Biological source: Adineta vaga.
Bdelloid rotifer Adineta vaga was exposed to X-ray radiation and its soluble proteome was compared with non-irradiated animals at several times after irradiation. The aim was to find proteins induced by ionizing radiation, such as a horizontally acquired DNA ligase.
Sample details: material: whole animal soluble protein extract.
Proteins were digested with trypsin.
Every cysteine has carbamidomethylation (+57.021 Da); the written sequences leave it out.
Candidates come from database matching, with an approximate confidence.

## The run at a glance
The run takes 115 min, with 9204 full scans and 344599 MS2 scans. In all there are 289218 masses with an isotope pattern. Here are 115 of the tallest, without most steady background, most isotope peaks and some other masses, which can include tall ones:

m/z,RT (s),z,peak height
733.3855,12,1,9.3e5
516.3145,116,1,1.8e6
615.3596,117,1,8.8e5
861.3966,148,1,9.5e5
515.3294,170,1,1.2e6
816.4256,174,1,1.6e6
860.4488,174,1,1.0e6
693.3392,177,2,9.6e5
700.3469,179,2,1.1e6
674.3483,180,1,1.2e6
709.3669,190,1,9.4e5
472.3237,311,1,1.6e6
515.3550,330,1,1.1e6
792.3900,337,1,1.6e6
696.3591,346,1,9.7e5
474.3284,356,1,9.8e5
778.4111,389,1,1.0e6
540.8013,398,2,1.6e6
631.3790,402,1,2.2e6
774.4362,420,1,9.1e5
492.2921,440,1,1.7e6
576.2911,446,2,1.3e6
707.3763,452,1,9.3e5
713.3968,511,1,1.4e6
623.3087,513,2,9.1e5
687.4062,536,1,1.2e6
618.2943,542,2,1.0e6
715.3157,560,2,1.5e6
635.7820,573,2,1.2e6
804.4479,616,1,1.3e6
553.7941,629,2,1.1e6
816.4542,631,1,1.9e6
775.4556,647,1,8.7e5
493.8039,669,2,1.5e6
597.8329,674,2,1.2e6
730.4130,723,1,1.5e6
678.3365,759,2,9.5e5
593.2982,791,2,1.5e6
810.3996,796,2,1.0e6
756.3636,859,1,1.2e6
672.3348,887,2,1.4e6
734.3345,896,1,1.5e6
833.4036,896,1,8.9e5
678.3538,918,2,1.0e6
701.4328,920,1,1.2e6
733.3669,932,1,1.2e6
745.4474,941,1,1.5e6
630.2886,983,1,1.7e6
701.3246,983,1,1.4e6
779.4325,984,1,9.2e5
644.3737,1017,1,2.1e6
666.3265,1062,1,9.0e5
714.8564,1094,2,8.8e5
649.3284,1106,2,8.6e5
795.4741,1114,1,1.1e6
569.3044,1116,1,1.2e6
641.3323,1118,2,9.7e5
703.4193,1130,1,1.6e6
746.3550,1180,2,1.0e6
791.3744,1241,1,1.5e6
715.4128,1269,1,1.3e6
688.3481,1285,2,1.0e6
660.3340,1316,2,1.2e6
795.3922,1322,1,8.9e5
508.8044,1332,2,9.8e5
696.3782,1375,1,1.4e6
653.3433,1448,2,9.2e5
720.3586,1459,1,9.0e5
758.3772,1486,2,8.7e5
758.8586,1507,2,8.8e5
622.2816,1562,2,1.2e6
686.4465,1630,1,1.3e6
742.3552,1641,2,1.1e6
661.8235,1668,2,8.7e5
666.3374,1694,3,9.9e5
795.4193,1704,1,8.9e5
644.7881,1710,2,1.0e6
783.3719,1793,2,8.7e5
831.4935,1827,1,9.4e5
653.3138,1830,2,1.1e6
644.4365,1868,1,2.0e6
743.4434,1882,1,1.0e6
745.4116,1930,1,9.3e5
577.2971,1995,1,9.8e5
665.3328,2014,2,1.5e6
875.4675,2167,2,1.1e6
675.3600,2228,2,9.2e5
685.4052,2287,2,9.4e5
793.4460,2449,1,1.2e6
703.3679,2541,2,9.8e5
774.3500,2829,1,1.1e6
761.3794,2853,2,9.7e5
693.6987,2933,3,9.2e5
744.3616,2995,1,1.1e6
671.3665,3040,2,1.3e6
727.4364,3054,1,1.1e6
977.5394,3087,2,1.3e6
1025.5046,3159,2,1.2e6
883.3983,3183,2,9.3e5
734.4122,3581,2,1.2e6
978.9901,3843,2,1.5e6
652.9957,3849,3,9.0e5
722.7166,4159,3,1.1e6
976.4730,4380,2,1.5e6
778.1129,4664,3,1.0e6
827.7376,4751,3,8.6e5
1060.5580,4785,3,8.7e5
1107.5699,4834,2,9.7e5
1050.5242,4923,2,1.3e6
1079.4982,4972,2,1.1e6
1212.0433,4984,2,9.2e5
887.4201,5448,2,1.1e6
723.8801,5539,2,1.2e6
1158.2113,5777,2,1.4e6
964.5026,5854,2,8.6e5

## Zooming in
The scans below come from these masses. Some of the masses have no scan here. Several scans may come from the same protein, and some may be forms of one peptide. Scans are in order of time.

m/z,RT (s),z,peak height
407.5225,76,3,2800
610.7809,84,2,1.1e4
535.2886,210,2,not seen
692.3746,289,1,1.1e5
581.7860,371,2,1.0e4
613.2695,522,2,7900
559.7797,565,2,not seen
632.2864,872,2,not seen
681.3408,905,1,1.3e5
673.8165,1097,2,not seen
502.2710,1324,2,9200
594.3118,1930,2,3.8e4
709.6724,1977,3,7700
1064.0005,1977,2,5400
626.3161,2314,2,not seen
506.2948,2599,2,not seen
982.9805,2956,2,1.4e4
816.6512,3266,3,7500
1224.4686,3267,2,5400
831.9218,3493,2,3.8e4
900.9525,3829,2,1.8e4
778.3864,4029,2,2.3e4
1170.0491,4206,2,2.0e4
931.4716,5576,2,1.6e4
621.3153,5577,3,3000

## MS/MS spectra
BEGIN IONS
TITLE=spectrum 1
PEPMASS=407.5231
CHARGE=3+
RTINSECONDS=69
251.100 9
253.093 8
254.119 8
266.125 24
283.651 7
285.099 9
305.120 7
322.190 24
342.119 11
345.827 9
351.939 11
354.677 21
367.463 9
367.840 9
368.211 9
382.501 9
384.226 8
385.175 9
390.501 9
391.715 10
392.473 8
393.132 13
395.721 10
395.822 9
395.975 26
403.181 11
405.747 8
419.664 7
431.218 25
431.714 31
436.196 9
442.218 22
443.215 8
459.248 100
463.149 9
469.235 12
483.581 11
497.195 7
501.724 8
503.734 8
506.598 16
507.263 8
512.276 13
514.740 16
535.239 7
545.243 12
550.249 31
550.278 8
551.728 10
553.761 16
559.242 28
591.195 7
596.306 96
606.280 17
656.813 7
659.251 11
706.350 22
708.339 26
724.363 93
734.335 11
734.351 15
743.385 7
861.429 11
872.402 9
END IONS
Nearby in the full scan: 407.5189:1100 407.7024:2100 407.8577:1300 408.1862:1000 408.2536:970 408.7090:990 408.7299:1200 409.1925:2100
Candidate: NNMHQHHFR
ID confidence: secure, 99%
Source protein: Proline dehydrogenase 1, mitochondrial (XAT740_LOCUS30143, A0A815F7N8, Adineta ricciae)
Annotated peaks: 322.19 [y2], 431.22 [y6++], 442.22 [y3-NH3], 459.25 [y3], 497.20 [b4], 545.24 [y8-NH3++], 553.76 [y8++], 596.31 [y4], 724.36 [y5], 861.43 [y6]

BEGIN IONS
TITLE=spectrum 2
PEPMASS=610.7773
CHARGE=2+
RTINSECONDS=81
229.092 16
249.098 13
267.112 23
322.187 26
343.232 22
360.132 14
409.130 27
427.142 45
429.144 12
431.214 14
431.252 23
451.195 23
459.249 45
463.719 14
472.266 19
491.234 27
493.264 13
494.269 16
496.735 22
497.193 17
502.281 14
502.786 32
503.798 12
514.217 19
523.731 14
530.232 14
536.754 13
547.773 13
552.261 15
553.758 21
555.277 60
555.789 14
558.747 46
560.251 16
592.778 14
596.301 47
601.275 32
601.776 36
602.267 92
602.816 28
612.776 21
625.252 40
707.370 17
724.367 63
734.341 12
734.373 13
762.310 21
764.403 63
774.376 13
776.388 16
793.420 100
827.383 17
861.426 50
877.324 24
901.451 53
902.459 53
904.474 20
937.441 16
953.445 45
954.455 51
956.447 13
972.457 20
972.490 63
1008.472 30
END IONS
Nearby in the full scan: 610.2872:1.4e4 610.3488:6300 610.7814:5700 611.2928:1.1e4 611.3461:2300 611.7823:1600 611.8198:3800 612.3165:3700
The same neutral mass as scan 1, at another charge and at about the same time. Recurring here: that scan's b4, y2, y3, y4, y5, y6, y6++ and y8++.
Candidate: NNMHQHHFR
ID confidence: secure, 99%
Source protein: Proline dehydrogenase 1, mitochondrial (XAT740_LOCUS30143, A0A815F7N8, Adineta ricciae)
Annotated peaks: 229.09 [b2], 249.10 [b4++], 322.19 [y2], 360.13 [b3], 431.21 [y6++], 459.25 [y3], 496.74 [y7++], 497.19 [b4], 523.73 [b8++], 553.76 [y8++], 596.30 [y4], 601.78 [p-H2O++], 602.27 [p-NH3++], 625.25 [b5], 724.37 [y5], 762.31 [b6], 861.43 [y6]
Another precursor seems to contribute: EHCPSEHPVK (2+, m/z 610.28): 343.23 [y3], 427.14 [b3], 793.42 [y7], 877.32 [b7], 953.45 [y8]

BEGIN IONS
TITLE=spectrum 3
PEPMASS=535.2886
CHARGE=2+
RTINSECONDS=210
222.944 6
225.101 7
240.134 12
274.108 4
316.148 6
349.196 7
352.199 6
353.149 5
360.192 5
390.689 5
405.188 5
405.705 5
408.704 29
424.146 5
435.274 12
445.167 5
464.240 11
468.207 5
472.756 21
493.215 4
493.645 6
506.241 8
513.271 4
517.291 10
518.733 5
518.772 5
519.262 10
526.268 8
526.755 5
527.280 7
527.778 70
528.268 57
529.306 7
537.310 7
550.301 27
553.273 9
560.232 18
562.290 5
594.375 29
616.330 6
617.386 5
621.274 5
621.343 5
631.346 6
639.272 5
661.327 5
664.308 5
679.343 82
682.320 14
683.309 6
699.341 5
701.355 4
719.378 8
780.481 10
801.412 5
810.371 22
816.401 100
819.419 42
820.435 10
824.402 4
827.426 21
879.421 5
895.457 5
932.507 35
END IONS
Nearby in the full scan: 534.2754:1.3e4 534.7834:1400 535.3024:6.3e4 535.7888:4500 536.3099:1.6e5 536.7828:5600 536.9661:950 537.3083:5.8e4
Candidate: HLTSNEQLK
ID confidence: secure, 99%
Source protein: CAP-Gly domain-containing protein (EDS130_LOCUS12244, A0A814D730, Adineta ricciae)
Annotated peaks: 352.20 [b3], 517.29 [y4], 553.27 [b5], 631.35 [y5], 664.31 [b6-H2O], 682.32 [b6], 701.36 [y6-NH3], 801.41 [y7-H2O], 810.37 [b7], 819.42 [y7], 932.51 [y8]

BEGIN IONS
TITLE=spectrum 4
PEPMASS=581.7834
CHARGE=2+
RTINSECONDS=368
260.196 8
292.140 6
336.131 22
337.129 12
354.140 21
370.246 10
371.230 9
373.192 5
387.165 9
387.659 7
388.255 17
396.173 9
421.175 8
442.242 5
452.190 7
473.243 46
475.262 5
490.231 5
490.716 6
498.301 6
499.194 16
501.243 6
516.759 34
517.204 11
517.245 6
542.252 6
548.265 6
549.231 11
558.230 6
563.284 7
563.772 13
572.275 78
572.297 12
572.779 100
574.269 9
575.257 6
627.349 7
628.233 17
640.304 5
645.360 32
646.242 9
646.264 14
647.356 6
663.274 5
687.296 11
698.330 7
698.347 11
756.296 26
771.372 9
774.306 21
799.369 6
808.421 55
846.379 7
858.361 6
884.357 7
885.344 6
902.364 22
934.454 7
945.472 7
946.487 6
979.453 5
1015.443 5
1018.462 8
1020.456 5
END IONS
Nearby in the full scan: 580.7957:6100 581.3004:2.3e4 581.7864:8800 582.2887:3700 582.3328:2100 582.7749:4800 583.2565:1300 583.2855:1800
Candidate: ESHYEQQIK as its M+1 isotope
ID confidence: secure, 99%
Source protein: CAP-Gly domain-containing protein (EDS130_LOCUS12244, A0A814D730, Adineta ricciae)
Annotated peaks: 260.20 [y2], 336.13 [b3-H2O], 354.14 [b3], 370.25 [y3-H2O], 371.23 [y3-NH3], 387.66 [b6++], 388.26 [y3], 421.18 [int(YEQ)], 473.24 [y7++], 498.30 [y4-H2O], 499.19 [b4-H2O], 516.76 [y8++], 517.20 [b4], 549.23 [int(YEQQ)], 558.23 [int(HYEQ)], 572.28 [p-H2O++], 572.78 [p-H2O++ isotope], 627.35 [y5-H2O], 628.23 [b5-H2O], 645.36 [y5], 646.24 [b5], 756.30 [b6-H2O], 774.31 [b6], 808.42 [y6], 884.36 [b7-H2O], 885.34 [b7-NH3], 902.36 [b7], 945.47 [y7], 1015.44 [b8]

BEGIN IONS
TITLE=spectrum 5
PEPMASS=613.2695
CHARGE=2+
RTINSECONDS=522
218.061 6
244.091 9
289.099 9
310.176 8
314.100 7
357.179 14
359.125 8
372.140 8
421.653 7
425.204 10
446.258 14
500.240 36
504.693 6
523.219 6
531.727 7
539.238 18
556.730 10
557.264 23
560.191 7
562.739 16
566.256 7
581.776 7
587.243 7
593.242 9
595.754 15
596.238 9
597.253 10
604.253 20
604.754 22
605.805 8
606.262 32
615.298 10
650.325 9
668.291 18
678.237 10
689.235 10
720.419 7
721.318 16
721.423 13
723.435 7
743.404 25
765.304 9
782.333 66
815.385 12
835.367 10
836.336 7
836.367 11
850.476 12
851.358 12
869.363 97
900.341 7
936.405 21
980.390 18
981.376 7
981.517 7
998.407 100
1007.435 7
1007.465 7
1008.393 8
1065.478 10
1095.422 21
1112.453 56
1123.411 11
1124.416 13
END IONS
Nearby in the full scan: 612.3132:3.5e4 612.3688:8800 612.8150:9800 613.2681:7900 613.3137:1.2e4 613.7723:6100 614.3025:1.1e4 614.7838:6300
Candidate: LNESNENDYK
ID confidence: secure, 99%
Source protein: CAP-Gly domain-containing protein (EDS130_LOCUS12244, A0A814D730, Adineta ricciae)
Annotated peaks: 244.09 [int(NE)], 310.18 [y2], 357.18 [b3], 425.20 [y3], 556.73 [y9++], 604.75 [p-NH3++], 668.29 [y5], 765.30 [y6-NH3], 782.33 [y6], 851.36 [y7-H2O], 869.36 [y7], 980.39 [y8-H2O], 981.38 [y8-NH3], 998.41 [y8], 1095.42 [y9-NH3], 1112.45 [y9]

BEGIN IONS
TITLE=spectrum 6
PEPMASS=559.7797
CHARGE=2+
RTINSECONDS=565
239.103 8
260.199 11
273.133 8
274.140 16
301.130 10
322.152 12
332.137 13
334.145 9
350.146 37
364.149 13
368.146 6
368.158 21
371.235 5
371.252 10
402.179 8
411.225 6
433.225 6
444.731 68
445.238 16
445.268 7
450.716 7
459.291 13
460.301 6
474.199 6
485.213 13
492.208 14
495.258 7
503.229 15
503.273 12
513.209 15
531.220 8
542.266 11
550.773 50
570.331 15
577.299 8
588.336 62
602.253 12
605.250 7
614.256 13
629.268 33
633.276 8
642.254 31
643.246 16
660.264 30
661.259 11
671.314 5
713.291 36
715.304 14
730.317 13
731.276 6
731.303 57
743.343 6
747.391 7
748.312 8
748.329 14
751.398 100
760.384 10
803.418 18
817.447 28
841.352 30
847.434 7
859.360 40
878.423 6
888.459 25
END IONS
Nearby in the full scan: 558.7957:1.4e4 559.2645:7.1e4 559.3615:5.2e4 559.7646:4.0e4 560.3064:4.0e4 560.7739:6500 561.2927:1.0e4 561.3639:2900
Candidate: ETHYEAQIK
ID confidence: secure, 99%
Source protein: CAP-Gly domain-containing protein (EDS130_LOCUS12244, A0A814D730, Adineta ricciae)
Annotated peaks: 260.20 [y2], 273.13 [int(HY-CO)], 301.13 [int(HY)], 350.15 [b3-H2O], 364.15 [int(YEA)], 368.16 [b3], 371.24 [y3-NH3], 402.18 [int(THY)], 444.73 [y7++], 459.29 [y4], 492.21 [int(YEAQ)], 495.26 [y8++], 503.23 [a4], 513.21 [b4-H2O], 531.22 [b4], 550.77 [p-H2O++], 570.33 [y5-H2O], 588.34 [y5], 642.25 [b5-H2O], 660.26 [b5], 713.29 [b6-H2O], 731.30 [b6], 751.40 [y6], 841.35 [b7-H2O], 859.36 [b7], 888.46 [y7]

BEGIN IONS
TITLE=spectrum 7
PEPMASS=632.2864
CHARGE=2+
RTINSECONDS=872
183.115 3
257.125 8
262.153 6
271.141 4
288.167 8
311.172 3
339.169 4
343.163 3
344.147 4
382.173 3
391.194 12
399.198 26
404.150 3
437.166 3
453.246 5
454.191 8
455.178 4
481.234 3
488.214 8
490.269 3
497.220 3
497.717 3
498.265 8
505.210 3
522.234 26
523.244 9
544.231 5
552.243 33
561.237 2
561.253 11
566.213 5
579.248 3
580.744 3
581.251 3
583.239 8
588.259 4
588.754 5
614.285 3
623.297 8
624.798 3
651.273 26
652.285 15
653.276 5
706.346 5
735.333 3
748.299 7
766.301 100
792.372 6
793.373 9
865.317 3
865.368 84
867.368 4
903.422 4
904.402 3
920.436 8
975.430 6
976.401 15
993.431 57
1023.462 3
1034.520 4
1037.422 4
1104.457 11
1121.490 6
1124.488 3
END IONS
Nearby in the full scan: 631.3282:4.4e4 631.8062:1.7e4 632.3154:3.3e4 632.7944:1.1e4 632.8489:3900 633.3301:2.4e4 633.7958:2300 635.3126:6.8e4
Candidate: AAQQVDEMESR
ID confidence: secure, 99%
Source protein: CAP-Gly domain-containing protein (EDS130_LOCUS12244, A0A814D730, Adineta ricciae)
Annotated peaks: 257.13 [int(QQ)], 262.15 [y2], 271.14 [b3], 343.16 [int(QVD)], 344.15 [int(VDE)], 382.17 [b4-NH3], 391.19 [y3], 399.20 [b4], 481.23 [b5-NH3], 488.21 [y8-H2O++], 497.22 [y8++], 497.72 [y8++ isotope], 498.27 [b5], 505.21 [y4-NH3], 522.23 [y4], 552.24 [y9-H2O++], 561.25 [y9++], 588.26 [y10-NH3++], 651.27 [y5], 748.30 [y6-H2O], 766.30 [y6], 865.37 [y7], 975.43 [y8-H2O], 976.40 [y8-NH3], 993.43 [y8], 1104.46 [y9-NH3], 1121.49 [y9]

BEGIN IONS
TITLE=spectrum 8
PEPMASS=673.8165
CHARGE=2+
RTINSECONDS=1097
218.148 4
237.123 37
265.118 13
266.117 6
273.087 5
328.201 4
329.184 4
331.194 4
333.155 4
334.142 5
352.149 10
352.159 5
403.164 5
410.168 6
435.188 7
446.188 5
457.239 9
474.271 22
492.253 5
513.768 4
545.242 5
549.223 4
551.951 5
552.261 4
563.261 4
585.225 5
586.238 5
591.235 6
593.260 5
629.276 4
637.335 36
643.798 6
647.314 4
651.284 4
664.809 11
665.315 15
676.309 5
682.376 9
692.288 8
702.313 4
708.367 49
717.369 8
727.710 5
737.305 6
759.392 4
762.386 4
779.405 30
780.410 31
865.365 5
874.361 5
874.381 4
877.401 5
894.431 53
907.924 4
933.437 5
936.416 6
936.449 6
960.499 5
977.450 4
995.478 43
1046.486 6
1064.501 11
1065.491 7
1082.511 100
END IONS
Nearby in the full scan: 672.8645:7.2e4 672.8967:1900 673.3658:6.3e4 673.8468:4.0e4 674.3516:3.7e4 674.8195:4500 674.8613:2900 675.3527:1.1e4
Candidate: SYTTDAAYQQAK
ID confidence: secure, 99%
Source protein: Uncharacterized protein (EDS130_LOCUS3908, A0A813RKV2, Adineta ricciae)
Annotated peaks: 218.15 [y2], 237.12 [int(YT-CO)], 265.12 [int(YT)], 328.20 [y3-H2O], 329.18 [y3-NH3], 334.14 [b3-H2O], 352.15 [b3], 435.19 [b4-H2O], 457.24 [y4-NH3], 474.27 [y4], 637.34 [y5], 664.81 [p-H2O++], 665.32 [p-H2O++ isotope], 692.29 [b7-H2O], 708.37 [y6], 762.39 [y7-NH3], 779.41 [y7], 877.40 [y8-NH3], 894.43 [y8], 995.48 [y9]

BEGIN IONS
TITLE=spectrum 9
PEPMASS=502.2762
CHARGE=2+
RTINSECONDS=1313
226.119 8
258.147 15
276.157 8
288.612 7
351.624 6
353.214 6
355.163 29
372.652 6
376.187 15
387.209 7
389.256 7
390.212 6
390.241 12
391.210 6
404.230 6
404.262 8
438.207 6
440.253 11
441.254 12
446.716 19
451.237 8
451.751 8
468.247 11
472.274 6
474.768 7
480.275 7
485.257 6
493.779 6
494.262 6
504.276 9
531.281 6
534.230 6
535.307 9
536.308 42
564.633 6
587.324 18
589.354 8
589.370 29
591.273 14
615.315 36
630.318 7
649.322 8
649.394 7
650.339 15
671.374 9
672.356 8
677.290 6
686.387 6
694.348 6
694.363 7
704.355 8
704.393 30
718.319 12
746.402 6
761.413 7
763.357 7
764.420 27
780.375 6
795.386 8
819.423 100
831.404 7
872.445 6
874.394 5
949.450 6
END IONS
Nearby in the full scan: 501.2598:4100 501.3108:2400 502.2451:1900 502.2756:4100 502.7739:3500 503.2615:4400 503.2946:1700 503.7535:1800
Candidate: E[Dehydrated]KDIFIEK
ID confidence: probable, 85%
Source protein: a variant or close relative of CAP-Gly domain-containing protein (EDS130_LOCUS12244, A0A814D730, Adineta ricciae)
Annotated peaks: 258.15 [y2-H2O], 276.16 [y2], 355.16 [b3], 376.19 [int(DIF)], 440.25 [a4], 468.25 [b4], 536.31 [y4], 587.32 [a5], 615.32 [b5], 649.39 [y5], 764.42 [y6]

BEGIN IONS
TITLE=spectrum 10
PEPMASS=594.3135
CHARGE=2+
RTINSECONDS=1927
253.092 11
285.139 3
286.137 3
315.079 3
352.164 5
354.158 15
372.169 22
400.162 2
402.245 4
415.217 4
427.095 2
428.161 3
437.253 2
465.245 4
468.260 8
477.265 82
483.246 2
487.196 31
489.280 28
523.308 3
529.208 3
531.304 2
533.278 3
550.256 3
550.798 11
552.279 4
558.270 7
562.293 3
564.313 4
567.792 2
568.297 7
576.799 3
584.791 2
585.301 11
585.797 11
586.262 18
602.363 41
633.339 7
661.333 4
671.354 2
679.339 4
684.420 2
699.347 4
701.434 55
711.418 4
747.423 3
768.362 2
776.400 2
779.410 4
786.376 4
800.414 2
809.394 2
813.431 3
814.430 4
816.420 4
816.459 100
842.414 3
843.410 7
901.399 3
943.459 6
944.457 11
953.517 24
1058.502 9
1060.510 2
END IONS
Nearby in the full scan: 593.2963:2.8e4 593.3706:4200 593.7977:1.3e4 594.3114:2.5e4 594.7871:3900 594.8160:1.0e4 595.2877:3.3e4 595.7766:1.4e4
Candidate: SFHDVLSVQR
ID confidence: secure, 99%
Source protein: Proline dehydrogenase 1, mitochondrial (XAT740_LOCUS30143, A0A815F7N8, Adineta ricciae)
Annotated peaks: 253.09 [int(HD)], 352.16 [int(HDV)], 354.16 [b3-H2O], 372.17 [b3], 400.16 [int(FHD)], 402.25 [y3], 415.22 [int(DVLS)], 465.25 [int(HDVL)], 468.26 [y8-H2O++], 477.27 [y8++], 487.20 [b4], 489.28 [y4], 550.80 [y9++], 558.27 [a5], 585.30 [p-H2O++], 585.80 [p-NH3++], 586.26 [b5], 602.36 [y5], 671.35 [a6], 699.35 [b6], 701.43 [y6], 768.36 [b7-H2O], 786.38 [b7], 816.46 [y7], 953.52 [y8]

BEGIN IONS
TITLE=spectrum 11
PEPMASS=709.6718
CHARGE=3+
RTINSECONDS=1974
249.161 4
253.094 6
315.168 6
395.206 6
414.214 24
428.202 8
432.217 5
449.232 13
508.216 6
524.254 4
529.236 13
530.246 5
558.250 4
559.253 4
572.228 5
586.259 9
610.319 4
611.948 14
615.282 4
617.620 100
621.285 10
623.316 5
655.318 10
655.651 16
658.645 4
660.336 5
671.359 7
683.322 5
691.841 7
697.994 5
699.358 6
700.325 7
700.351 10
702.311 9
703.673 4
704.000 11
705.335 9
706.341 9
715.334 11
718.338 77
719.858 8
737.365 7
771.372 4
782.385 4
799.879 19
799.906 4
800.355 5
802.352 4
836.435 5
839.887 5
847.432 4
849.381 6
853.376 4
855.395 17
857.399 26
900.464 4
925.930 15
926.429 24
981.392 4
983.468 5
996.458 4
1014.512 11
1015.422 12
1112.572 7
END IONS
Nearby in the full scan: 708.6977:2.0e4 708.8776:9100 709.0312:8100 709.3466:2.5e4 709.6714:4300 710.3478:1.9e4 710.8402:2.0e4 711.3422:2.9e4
Candidate: YLHDGITVNVCHPGDSNTK
ID confidence: secure, 99%
Source protein: Uncharacterized protein (EDS130_LOCUS3908, A0A813RKV2, Adineta ricciae)
Annotated peaks: 249.16 [a2], 253.09 [int(HD)], 315.17 [int(TVN)], 414.21 [b3], 428.20 [y8++], 449.23 [y4], 508.22 [y9++], 529.24 [b4], 572.23 [int(PGDSNT)], 586.26 [b5], 617.62 [y17+++], 621.29 [y6], 655.32 [y18+++], 655.65 [y18+++ isotope], 700.33 [y7-H2O], 703.67 [p-H2O+++], 704.00 [p-NH3+++], 705.34 [b12++], 718.34 [y7], 771.37 [y14++], 799.88 [y15++], 839.89 [b15++], 855.40 [y8], 857.40 [y16++], 925.93 [y17++], 926.43 [y17++ isotope], 1015.42 [y9], 1112.57 [b10]

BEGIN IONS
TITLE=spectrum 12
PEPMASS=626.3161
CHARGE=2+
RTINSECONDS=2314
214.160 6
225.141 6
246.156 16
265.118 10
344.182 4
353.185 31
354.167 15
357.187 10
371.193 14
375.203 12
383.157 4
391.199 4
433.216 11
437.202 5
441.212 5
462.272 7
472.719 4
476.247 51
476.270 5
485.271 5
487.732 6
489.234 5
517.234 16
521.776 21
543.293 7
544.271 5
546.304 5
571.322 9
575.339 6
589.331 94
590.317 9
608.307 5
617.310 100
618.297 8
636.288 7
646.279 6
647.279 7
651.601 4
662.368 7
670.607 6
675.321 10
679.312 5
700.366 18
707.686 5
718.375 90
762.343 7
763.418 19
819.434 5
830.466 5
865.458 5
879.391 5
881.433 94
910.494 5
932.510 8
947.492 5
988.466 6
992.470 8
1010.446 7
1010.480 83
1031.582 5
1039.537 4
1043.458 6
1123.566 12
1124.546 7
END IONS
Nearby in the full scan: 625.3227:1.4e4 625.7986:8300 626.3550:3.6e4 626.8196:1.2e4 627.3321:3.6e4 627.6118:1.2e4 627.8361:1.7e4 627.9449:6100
Candidate: QLEYELTEAR
ID confidence: secure, 99%
Source protein: CAP-Gly domain-containing protein (EDS130_LOCUS12244, A0A814D730, Adineta ricciae)
Annotated peaks: 246.16 [y2], 344.18 [int(ELT)], 353.19 [b3-H2O], 354.17 [b3-NH3], 357.19 [y3-H2O], 371.19 [b3], 375.20 [y3], 476.25 [y4], 517.23 [b4-NH3], 571.32 [y5-H2O], 589.33 [y5], 617.31 [p-H2O++], 646.28 [b5-NH3], 700.37 [y6-H2O], 718.38 [y6], 881.43 [y7], 988.47 [b8-H2O], 992.47 [y8-H2O], 1010.48 [y8], 1123.57 [y9]

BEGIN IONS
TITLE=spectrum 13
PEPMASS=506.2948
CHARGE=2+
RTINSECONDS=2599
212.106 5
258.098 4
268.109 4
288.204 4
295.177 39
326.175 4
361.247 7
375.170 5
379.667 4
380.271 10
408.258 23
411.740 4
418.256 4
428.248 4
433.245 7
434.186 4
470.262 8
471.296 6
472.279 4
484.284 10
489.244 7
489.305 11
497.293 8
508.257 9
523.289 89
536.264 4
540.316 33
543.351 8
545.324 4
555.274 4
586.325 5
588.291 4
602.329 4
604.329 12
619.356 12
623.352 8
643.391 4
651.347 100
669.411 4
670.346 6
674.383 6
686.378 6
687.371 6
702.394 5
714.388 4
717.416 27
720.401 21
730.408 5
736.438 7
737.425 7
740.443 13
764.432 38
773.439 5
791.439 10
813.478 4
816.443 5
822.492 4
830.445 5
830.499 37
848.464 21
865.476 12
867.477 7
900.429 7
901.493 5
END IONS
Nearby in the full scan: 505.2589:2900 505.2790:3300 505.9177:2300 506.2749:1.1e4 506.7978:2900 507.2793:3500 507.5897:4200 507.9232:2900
Candidate: unidentified

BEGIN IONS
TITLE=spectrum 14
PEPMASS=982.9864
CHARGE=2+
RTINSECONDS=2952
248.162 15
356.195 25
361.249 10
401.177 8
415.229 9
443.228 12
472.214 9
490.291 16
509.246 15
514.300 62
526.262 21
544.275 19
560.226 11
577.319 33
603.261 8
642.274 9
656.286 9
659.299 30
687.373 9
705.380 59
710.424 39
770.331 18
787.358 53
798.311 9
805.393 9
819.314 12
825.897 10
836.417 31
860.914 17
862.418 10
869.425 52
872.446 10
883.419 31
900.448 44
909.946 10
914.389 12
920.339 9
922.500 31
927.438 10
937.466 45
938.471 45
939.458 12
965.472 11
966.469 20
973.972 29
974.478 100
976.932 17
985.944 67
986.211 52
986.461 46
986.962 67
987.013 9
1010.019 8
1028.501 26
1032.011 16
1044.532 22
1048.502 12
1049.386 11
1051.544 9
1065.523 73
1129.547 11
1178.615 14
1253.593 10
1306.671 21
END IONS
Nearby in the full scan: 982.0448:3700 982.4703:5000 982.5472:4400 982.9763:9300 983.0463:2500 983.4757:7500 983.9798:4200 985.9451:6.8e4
Candidate: LNQSTDQIQTMQSELTK
ID confidence: secure, 99%
Source protein: a variant or close relative of CAP-Gly domain-containing protein (EDS130_LOCUS12244, A0A814D730, Adineta ricciae)
Annotated peaks: 248.16 [y2], 356.20 [b3], 361.25 [y3], 415.23 [a4], 443.23 [b4], 490.29 [y4], 526.26 [b5-H2O], 544.28 [b5], 577.32 [y5], 642.27 [b6-NH3], 659.30 [b6], 687.37 [y6-H2O], 705.38 [y6], 770.33 [b7-NH3], 787.36 [b7], 805.39 [y14++], 836.42 [y7], 860.91 [y15-NH3++], 869.43 [y15++], 872.45 [a8], 883.42 [b8-NH3], 900.45 [b8], 937.47 [y8], 938.47 [y8 isotope], 973.97 [p-H2O++], 974.48 [p-NH3++], 1028.50 [b9], 1048.50 [y9-NH3], 1065.52 [y9], 1129.55 [b10], 1178.62 [y10], 1306.67 [y11]

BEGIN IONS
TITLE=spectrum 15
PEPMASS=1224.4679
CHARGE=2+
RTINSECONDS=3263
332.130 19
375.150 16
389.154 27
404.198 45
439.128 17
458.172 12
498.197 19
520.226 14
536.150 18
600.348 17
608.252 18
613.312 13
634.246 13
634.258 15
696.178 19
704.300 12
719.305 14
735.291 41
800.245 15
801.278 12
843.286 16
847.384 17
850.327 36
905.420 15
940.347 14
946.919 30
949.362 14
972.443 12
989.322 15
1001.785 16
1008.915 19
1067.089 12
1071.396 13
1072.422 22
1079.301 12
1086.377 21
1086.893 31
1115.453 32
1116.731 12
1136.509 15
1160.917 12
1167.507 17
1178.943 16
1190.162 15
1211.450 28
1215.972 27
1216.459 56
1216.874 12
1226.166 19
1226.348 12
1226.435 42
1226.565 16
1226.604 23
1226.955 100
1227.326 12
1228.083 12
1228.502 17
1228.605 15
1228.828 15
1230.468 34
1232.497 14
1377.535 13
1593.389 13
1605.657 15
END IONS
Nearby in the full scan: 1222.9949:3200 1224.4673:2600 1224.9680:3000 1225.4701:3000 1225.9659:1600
Candidate: LYCDMCEVFDQHDTDDCPK
ID confidence: secure, 99%
Source protein: CAP-Gly domain-containing protein (EDS130_LOCUS12244, A0A814D730, Adineta ricciae)
Annotated peaks: 404.20 [y3], 439.13 [int(YCD)], 536.15 [int(DMCE)], 634.25 [y5], 735.29 [y6], 843.29 [b6], 850.33 [y7], 940.35 [y15-NH3++], 1071.40 [b8], 1086.38 [y17++], 1115.45 [y9], 1215.97 [p-NH3++], 1230.47 [y10], 1377.54 [y11], 1605.66 [y13]

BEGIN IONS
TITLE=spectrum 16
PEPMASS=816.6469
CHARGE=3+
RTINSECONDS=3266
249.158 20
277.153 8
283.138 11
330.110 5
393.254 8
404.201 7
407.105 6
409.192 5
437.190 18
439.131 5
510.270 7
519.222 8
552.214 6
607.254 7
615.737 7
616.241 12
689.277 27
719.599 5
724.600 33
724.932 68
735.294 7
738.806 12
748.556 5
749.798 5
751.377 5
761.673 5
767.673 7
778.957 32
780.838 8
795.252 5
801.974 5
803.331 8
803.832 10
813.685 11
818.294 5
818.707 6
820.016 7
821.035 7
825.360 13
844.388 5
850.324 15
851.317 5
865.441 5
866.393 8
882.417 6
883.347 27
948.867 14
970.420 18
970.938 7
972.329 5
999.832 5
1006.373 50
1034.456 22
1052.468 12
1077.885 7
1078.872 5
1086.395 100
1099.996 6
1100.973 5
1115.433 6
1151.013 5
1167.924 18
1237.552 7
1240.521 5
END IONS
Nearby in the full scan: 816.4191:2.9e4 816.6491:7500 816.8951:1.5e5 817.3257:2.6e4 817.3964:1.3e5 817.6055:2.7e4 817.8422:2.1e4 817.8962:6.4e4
The same neutral mass as scan 15, at another charge and at about the same time. Recurring here: scan 15's y3, y6, y7, y9 and y17++.
Candidate: LYCDMCEVFDQHDTDDCPK
ID confidence: secure, 99%
Source protein: CAP-Gly domain-containing protein (EDS130_LOCUS12244, A0A814D730, Adineta ricciae)
Annotated peaks: 249.16 [a2], 277.15 [b2], 404.20 [y3], 407.11 [int(CDM)], 409.19 [a3], 437.19 [b3], 439.13 [int(YCD)], 519.22 [y4], 552.21 [b4], 615.74 [y10++], 616.24 [y5-H2O], 689.28 [y11++], 724.60 [y17+++], 724.93 [y17+++ isotope], 735.29 [y6], 738.81 [y12++], 778.96 [y18+++], 803.33 [y13++], 803.83 [y13++ isotope], 850.32 [y7], 883.35 [y14++], 948.87 [y15++], 972.33 [b7], 1006.37 [y16++], 1077.89 [y17-NH3++], 1086.40 [y17++], 1115.43 [y9], 1167.92 [y18++]

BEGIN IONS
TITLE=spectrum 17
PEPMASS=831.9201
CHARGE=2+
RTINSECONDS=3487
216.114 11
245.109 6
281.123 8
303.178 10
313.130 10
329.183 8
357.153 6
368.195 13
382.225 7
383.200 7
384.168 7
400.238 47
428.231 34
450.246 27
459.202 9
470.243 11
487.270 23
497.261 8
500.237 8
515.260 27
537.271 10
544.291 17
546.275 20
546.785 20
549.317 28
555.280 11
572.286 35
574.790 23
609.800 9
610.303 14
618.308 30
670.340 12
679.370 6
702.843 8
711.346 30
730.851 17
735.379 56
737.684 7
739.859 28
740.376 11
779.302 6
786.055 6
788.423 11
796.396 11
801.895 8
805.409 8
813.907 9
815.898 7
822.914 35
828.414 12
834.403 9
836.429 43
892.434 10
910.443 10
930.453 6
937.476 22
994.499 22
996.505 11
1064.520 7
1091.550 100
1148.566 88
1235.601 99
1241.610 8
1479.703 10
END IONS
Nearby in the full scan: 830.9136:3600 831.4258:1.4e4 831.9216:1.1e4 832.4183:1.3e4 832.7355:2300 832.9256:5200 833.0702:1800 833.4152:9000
Candidate: ALGWSGPGTTGEVFQR
ID confidence: secure, 99%
Source protein: Proline dehydrogenase 1, mitochondrial (XAT740_LOCUS30143, A0A815F7N8, Adineta ricciae)
Annotated peaks: 303.18 [y2], 400.24 [a4], 428.23 [b4], 450.25 [y3], 487.27 [a5], 515.26 [b5], 537.27 [y10-H2O++], 544.29 [a6], 546.28 [y10++], 549.32 [y4], 572.29 [b6], 574.79 [y11++], 609.80 [y12-NH3++], 610.30 [y12-NH3++ isotope], 618.31 [y12++], 711.35 [y13++], 730.85 [y14-H2O++], 735.38 [y6], 739.86 [y14++], 796.40 [y15++], 822.91 [p-H2O++], 836.43 [y7], 910.44 [b10-H2O], 937.48 [y8], 994.50 [y9], 1091.55 [y10], 1148.57 [y11], 1235.60 [y12]

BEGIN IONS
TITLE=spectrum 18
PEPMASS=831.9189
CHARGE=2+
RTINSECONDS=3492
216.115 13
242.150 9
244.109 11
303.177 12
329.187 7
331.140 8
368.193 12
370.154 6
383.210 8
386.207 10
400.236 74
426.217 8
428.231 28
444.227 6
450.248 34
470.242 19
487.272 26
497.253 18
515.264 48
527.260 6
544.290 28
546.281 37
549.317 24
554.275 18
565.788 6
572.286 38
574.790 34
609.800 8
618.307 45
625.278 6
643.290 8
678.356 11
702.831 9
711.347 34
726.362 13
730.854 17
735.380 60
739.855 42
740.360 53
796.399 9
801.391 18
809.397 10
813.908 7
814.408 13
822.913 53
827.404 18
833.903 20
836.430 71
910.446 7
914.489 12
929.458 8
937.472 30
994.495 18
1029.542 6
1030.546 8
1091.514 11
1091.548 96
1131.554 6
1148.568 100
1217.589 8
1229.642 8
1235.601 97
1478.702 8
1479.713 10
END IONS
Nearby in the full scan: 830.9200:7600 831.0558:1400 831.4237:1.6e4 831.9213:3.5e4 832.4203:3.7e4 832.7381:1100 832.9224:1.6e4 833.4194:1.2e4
Same precursor as scan 17 and at about the same time. The peaks in common include that scan's y10++, y11, y11++, y12, y12++, y13++, y14++ and y15++.
Candidate: ALGWSGPGTTGEVFQR
ID confidence: secure, 99%
Source protein: Proline dehydrogenase 1, mitochondrial (XAT740_LOCUS30143, A0A815F7N8, Adineta ricciae)
Annotated peaks: 216.12 [int(GW-CO)], 242.15 [b3], 244.11 [int(GW)], 303.18 [y2], 331.14 [int(GWS)], 400.24 [a4], 428.23 [b4], 444.23 [int(LGWS)], 450.25 [y3], 497.25 [b5-H2O], 515.26 [b5], 544.29 [a6], 546.28 [y10++], 549.32 [y4], 554.28 [b6-H2O], 565.79 [y11-H2O++], 572.29 [b6], 574.79 [y11++], 609.80 [y12-NH3++], 618.31 [y12++], 678.36 [y5], 702.83 [y13-NH3++], 711.35 [y13++], 726.36 [b8], 730.85 [y14-H2O++], 735.38 [y6], 739.86 [y14++], 740.36 [y14++ isotope], 796.40 [y15++], 809.40 [b9-H2O], 822.91 [p-H2O++], 827.40 [b9], 836.43 [y7], 910.45 [b10-H2O], 937.47 [y8], 994.50 [y9], 1091.55 [y10], 1131.55 [y11-NH3], 1148.57 [y11], 1217.59 [y12-H2O], 1235.60 [y12], 1478.70 [y14], 1479.71 [y14 isotope]

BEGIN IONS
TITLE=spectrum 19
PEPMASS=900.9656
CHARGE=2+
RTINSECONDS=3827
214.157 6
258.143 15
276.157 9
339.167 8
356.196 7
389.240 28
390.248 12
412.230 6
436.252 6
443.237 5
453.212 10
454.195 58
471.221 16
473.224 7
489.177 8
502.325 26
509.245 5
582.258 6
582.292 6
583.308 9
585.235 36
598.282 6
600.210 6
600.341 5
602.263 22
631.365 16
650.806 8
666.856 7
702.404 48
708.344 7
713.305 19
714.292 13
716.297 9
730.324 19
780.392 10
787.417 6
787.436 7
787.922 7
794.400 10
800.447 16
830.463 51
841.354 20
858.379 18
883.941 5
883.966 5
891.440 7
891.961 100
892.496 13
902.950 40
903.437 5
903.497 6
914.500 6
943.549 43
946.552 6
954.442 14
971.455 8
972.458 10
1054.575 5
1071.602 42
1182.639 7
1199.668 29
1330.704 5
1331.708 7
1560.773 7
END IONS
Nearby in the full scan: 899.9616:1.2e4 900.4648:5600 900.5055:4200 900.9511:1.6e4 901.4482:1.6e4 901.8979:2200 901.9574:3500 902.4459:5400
Candidate: QINDMQQIQAELIEK
ID confidence: secure, 99%
Source protein: a variant or close relative of CAP-Gly domain-containing protein (EDS130_LOCUS12244, A0A814D730, Adineta ricciae)
Annotated peaks: 214.16 [a2], 258.14 [y2-H2O], 276.16 [y2], 339.17 [b3-NH3], 356.20 [b3], 389.24 [y3], 453.21 [b4-H2O], 454.20 [b4-NH3], 471.22 [b4], 489.18 [int(NDMQ)], 502.33 [y4], 585.24 [b5-NH3], 600.34 [y10++], 602.26 [b5], 631.37 [y5], 702.40 [y6], 730.32 [b6], 780.39 [y13++], 830.46 [y7], 841.35 [b7-NH3], 858.38 [b7], 891.96 [p-H2O++], 943.55 [y8], 954.44 [b8-NH3], 971.46 [b8], 972.46 [b8 isotope], 1054.58 [y9-NH3], 1071.60 [y9], 1182.64 [y10-NH3], 1199.67 [y10], 1330.70 [y11], 1331.71 [y11 isotope]

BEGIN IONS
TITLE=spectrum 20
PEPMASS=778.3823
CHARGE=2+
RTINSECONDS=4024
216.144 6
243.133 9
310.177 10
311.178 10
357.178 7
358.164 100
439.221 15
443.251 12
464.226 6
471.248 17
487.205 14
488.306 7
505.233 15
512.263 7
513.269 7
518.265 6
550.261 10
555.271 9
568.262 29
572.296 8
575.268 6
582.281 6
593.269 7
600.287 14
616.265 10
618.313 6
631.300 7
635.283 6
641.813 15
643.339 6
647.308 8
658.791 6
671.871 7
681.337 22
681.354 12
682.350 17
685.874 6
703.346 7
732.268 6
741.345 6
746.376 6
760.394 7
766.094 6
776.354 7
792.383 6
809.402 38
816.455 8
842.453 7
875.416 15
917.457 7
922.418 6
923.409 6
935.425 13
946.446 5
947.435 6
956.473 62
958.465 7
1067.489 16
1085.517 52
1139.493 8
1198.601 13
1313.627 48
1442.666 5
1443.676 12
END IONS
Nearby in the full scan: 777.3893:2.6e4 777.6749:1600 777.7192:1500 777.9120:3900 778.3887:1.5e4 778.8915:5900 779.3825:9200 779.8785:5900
Candidate: IEDLEFQLEEYK
ID confidence: secure, 99%
Source protein: CAP-Gly domain-containing protein (EDS130_LOCUS12244, A0A814D730, Adineta ricciae)
Annotated peaks: 243.13 [b2], 310.18 [y2], 358.16 [b3], 439.22 [y3], 443.25 [a4], 471.25 [b4], 487.21 [int(EDLE)], 505.23 [int(DLEF)], 518.27 [int(LEFQ)], 550.26 [y4-H2O], 568.26 [y4], 572.30 [a5], 582.28 [b5-H2O], 600.29 [b5], 681.35 [y5], 792.38 [y6-NH3], 809.40 [y6], 875.42 [b7], 956.47 [y7], 1067.49 [y8-H2O], 1085.52 [y8], 1198.60 [y9], 1313.63 [y10], 1442.67 [y11]

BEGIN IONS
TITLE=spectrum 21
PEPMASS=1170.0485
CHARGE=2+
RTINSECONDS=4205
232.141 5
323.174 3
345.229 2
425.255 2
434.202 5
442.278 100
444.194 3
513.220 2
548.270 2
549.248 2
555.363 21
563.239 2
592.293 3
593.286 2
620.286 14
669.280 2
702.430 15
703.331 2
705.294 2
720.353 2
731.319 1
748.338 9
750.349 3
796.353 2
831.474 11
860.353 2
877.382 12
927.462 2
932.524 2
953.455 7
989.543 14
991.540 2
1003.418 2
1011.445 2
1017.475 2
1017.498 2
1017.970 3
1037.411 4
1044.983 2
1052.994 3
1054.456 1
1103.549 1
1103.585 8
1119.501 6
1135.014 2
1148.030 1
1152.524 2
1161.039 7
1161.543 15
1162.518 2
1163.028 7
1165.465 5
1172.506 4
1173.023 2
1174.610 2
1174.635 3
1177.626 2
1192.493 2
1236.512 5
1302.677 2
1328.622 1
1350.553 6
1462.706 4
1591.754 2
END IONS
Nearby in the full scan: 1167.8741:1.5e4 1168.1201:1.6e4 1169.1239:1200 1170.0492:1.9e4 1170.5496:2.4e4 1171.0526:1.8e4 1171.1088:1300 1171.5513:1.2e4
Candidate: no reliable match

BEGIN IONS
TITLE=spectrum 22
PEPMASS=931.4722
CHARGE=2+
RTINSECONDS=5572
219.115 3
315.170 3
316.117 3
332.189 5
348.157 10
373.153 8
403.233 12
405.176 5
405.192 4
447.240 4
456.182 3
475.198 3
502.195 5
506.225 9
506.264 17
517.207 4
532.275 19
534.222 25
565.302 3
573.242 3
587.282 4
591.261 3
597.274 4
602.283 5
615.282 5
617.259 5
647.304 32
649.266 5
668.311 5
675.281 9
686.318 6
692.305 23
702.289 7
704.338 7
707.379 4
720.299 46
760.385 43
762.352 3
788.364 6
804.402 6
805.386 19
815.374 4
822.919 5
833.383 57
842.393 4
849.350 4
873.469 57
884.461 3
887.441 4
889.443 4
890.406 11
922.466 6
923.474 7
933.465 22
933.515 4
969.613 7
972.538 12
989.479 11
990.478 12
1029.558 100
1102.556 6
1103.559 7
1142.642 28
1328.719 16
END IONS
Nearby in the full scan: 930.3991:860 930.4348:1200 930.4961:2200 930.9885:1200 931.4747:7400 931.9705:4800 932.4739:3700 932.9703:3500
Candidate: FAEGEWIGVILDEAQGK
ID confidence: secure, 99%
Source protein: CAP-Gly domain-containing protein (EDS130_LOCUS12244, A0A814D730, Adineta ricciae)
Annotated peaks: 219.12 [b2], 315.17 [y3-NH3], 316.12 [int(EGE)], 332.19 [y3], 348.16 [b3], 373.15 [int(GEW)], 403.23 [y4], 405.18 [b4], 502.20 [int(EGEW)], 506.23 [a5], 532.28 [y5], 534.22 [b5], 647.30 [y6], 692.31 [a6], 702.29 [b6-H2O], 720.30 [b6], 760.39 [y7], 805.39 [a7], 815.37 [b7-H2O], 833.38 [b7], 873.47 [y8], 890.41 [b8], 922.47 [p-H2O++], 972.54 [y9], 989.48 [b9], 990.48 [b9 isotope], 1029.56 [y10], 1102.56 [b10], 1103.56 [b10 isotope], 1142.64 [y11], 1328.72 [y12]

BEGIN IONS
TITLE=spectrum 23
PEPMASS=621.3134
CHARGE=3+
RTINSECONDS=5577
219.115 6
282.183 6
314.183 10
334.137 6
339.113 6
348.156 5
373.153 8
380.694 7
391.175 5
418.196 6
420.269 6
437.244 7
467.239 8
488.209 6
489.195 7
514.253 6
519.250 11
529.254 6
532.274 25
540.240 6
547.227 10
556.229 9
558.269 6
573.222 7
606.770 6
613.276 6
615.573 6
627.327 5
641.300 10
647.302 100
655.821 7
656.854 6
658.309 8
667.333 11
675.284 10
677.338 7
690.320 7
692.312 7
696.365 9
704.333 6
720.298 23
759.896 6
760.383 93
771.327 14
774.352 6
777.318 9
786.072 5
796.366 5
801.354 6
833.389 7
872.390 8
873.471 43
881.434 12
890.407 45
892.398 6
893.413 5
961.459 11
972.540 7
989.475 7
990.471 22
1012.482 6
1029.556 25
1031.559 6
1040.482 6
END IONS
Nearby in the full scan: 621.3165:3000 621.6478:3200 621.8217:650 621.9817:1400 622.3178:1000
Same neutral mass as scan 22, at another charge and at about the same time. Shared peaks include that scan's b8, b9, y5, y6, y7, y8, y9 and y10.
Candidate: FAEGEWIGVILDEAQGK
ID confidence: secure, 99%
Source protein: CAP-Gly domain-containing protein (EDS130_LOCUS12244, A0A814D730, Adineta ricciae)
Annotated peaks: 219.12 [b2], 314.18 [y3-H2O], 348.16 [b3], 373.15 [int(GEW)], 380.69 [y7++], 437.24 [y8++], 532.27 [y5], 647.30 [y6], 720.30 [b6], 760.38 [y7], 833.39 [b7], 872.39 [b8-H2O], 873.47 [y8], 890.41 [b8], 972.54 [y9], 989.48 [b9], 1029.56 [y10]

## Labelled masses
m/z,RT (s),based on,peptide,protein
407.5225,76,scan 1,NNMHQHHFR,"Proline dehydrogenase 1, mitochondrial (A0A815F7N8)"
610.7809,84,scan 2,NNMHQHHFR,"Proline dehydrogenase 1, mitochondrial (A0A815F7N8)"
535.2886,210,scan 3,HLTSNEQLK,CAP-Gly domain-containing protein (A0A814D730)
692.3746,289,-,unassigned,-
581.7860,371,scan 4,ESHYEQQIK as its M+1 isotope,CAP-Gly domain-containing protein (A0A814D730)
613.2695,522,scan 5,LNESNENDYK,CAP-Gly domain-containing protein (A0A814D730)
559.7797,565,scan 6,ETHYEAQIK,CAP-Gly domain-containing protein (A0A814D730)
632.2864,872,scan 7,AAQQVDEMESR,CAP-Gly domain-containing protein (A0A814D730)
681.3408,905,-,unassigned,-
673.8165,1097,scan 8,SYTTDAAYQQAK,Uncharacterized protein (A0A813RKV2)
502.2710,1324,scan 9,E[Dehydrated]KDIFIEK,a variant or close relative of CAP-Gly domain-containing protein (A0A814D730)
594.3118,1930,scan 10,SFHDVLSVQR,"Proline dehydrogenase 1, mitochondrial (A0A815F7N8)"
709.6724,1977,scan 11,YLHDGITVNVCHPGDSNTK,Uncharacterized protein (A0A813RKV2)
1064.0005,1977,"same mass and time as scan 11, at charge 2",YLHDGITVNVCHPGDSNTK,Uncharacterized protein (A0A813RKV2)
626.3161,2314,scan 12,QLEYELTEAR,CAP-Gly domain-containing protein (A0A814D730)
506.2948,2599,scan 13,unassigned,-
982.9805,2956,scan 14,LNQSTDQIQTMQSELTK,a variant or close relative of CAP-Gly domain-containing protein (A0A814D730)
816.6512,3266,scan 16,LYCDMCEVFDQHDTDDCPK,CAP-Gly domain-containing protein (A0A814D730)
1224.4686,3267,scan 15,LYCDMCEVFDQHDTDDCPK,CAP-Gly domain-containing protein (A0A814D730)
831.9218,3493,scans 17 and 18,ALGWSGPGTTGEVFQR,"Proline dehydrogenase 1, mitochondrial (A0A815F7N8)"
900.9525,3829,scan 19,QINDMQQIQAELIEK,a variant or close relative of CAP-Gly domain-containing protein (A0A814D730)
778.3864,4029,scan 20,IEDLEFQLEEYK,CAP-Gly domain-containing protein (A0A814D730)
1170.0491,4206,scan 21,unassigned,-
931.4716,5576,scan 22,FAEGEWIGVILDEAQGK,CAP-Gly domain-containing protein (A0A814D730)
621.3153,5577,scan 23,FAEGEWIGVILDEAQGK,CAP-Gly domain-containing protein (A0A814D730)

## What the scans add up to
- Scans 1, 2, 10, 17 and 18: 3 peptides of Proline dehydrogenase 1, mitochondrial (XAT740_LOCUS30143, A0A815F7N8, Adineta ricciae). These scans cover residues 229-238, 336-351 and 374-382 of its 891 residues.
- Scans 3, 4, 5, 6, 7, 9, 12, 14, 15, 16, 19, 20, 22 and 23: 12 peptides of CAP-Gly domain-containing protein (EDS130_LOCUS12244, A0A814D730, Adineta ricciae) or of its close relatives.
- Scans 8 and 11: 2 peptides of Uncharacterized protein (EDS130_LOCUS3908, A0A813RKV2, Adineta ricciae). These scans cover residues 156-167 and 181-199 of its 263 residues.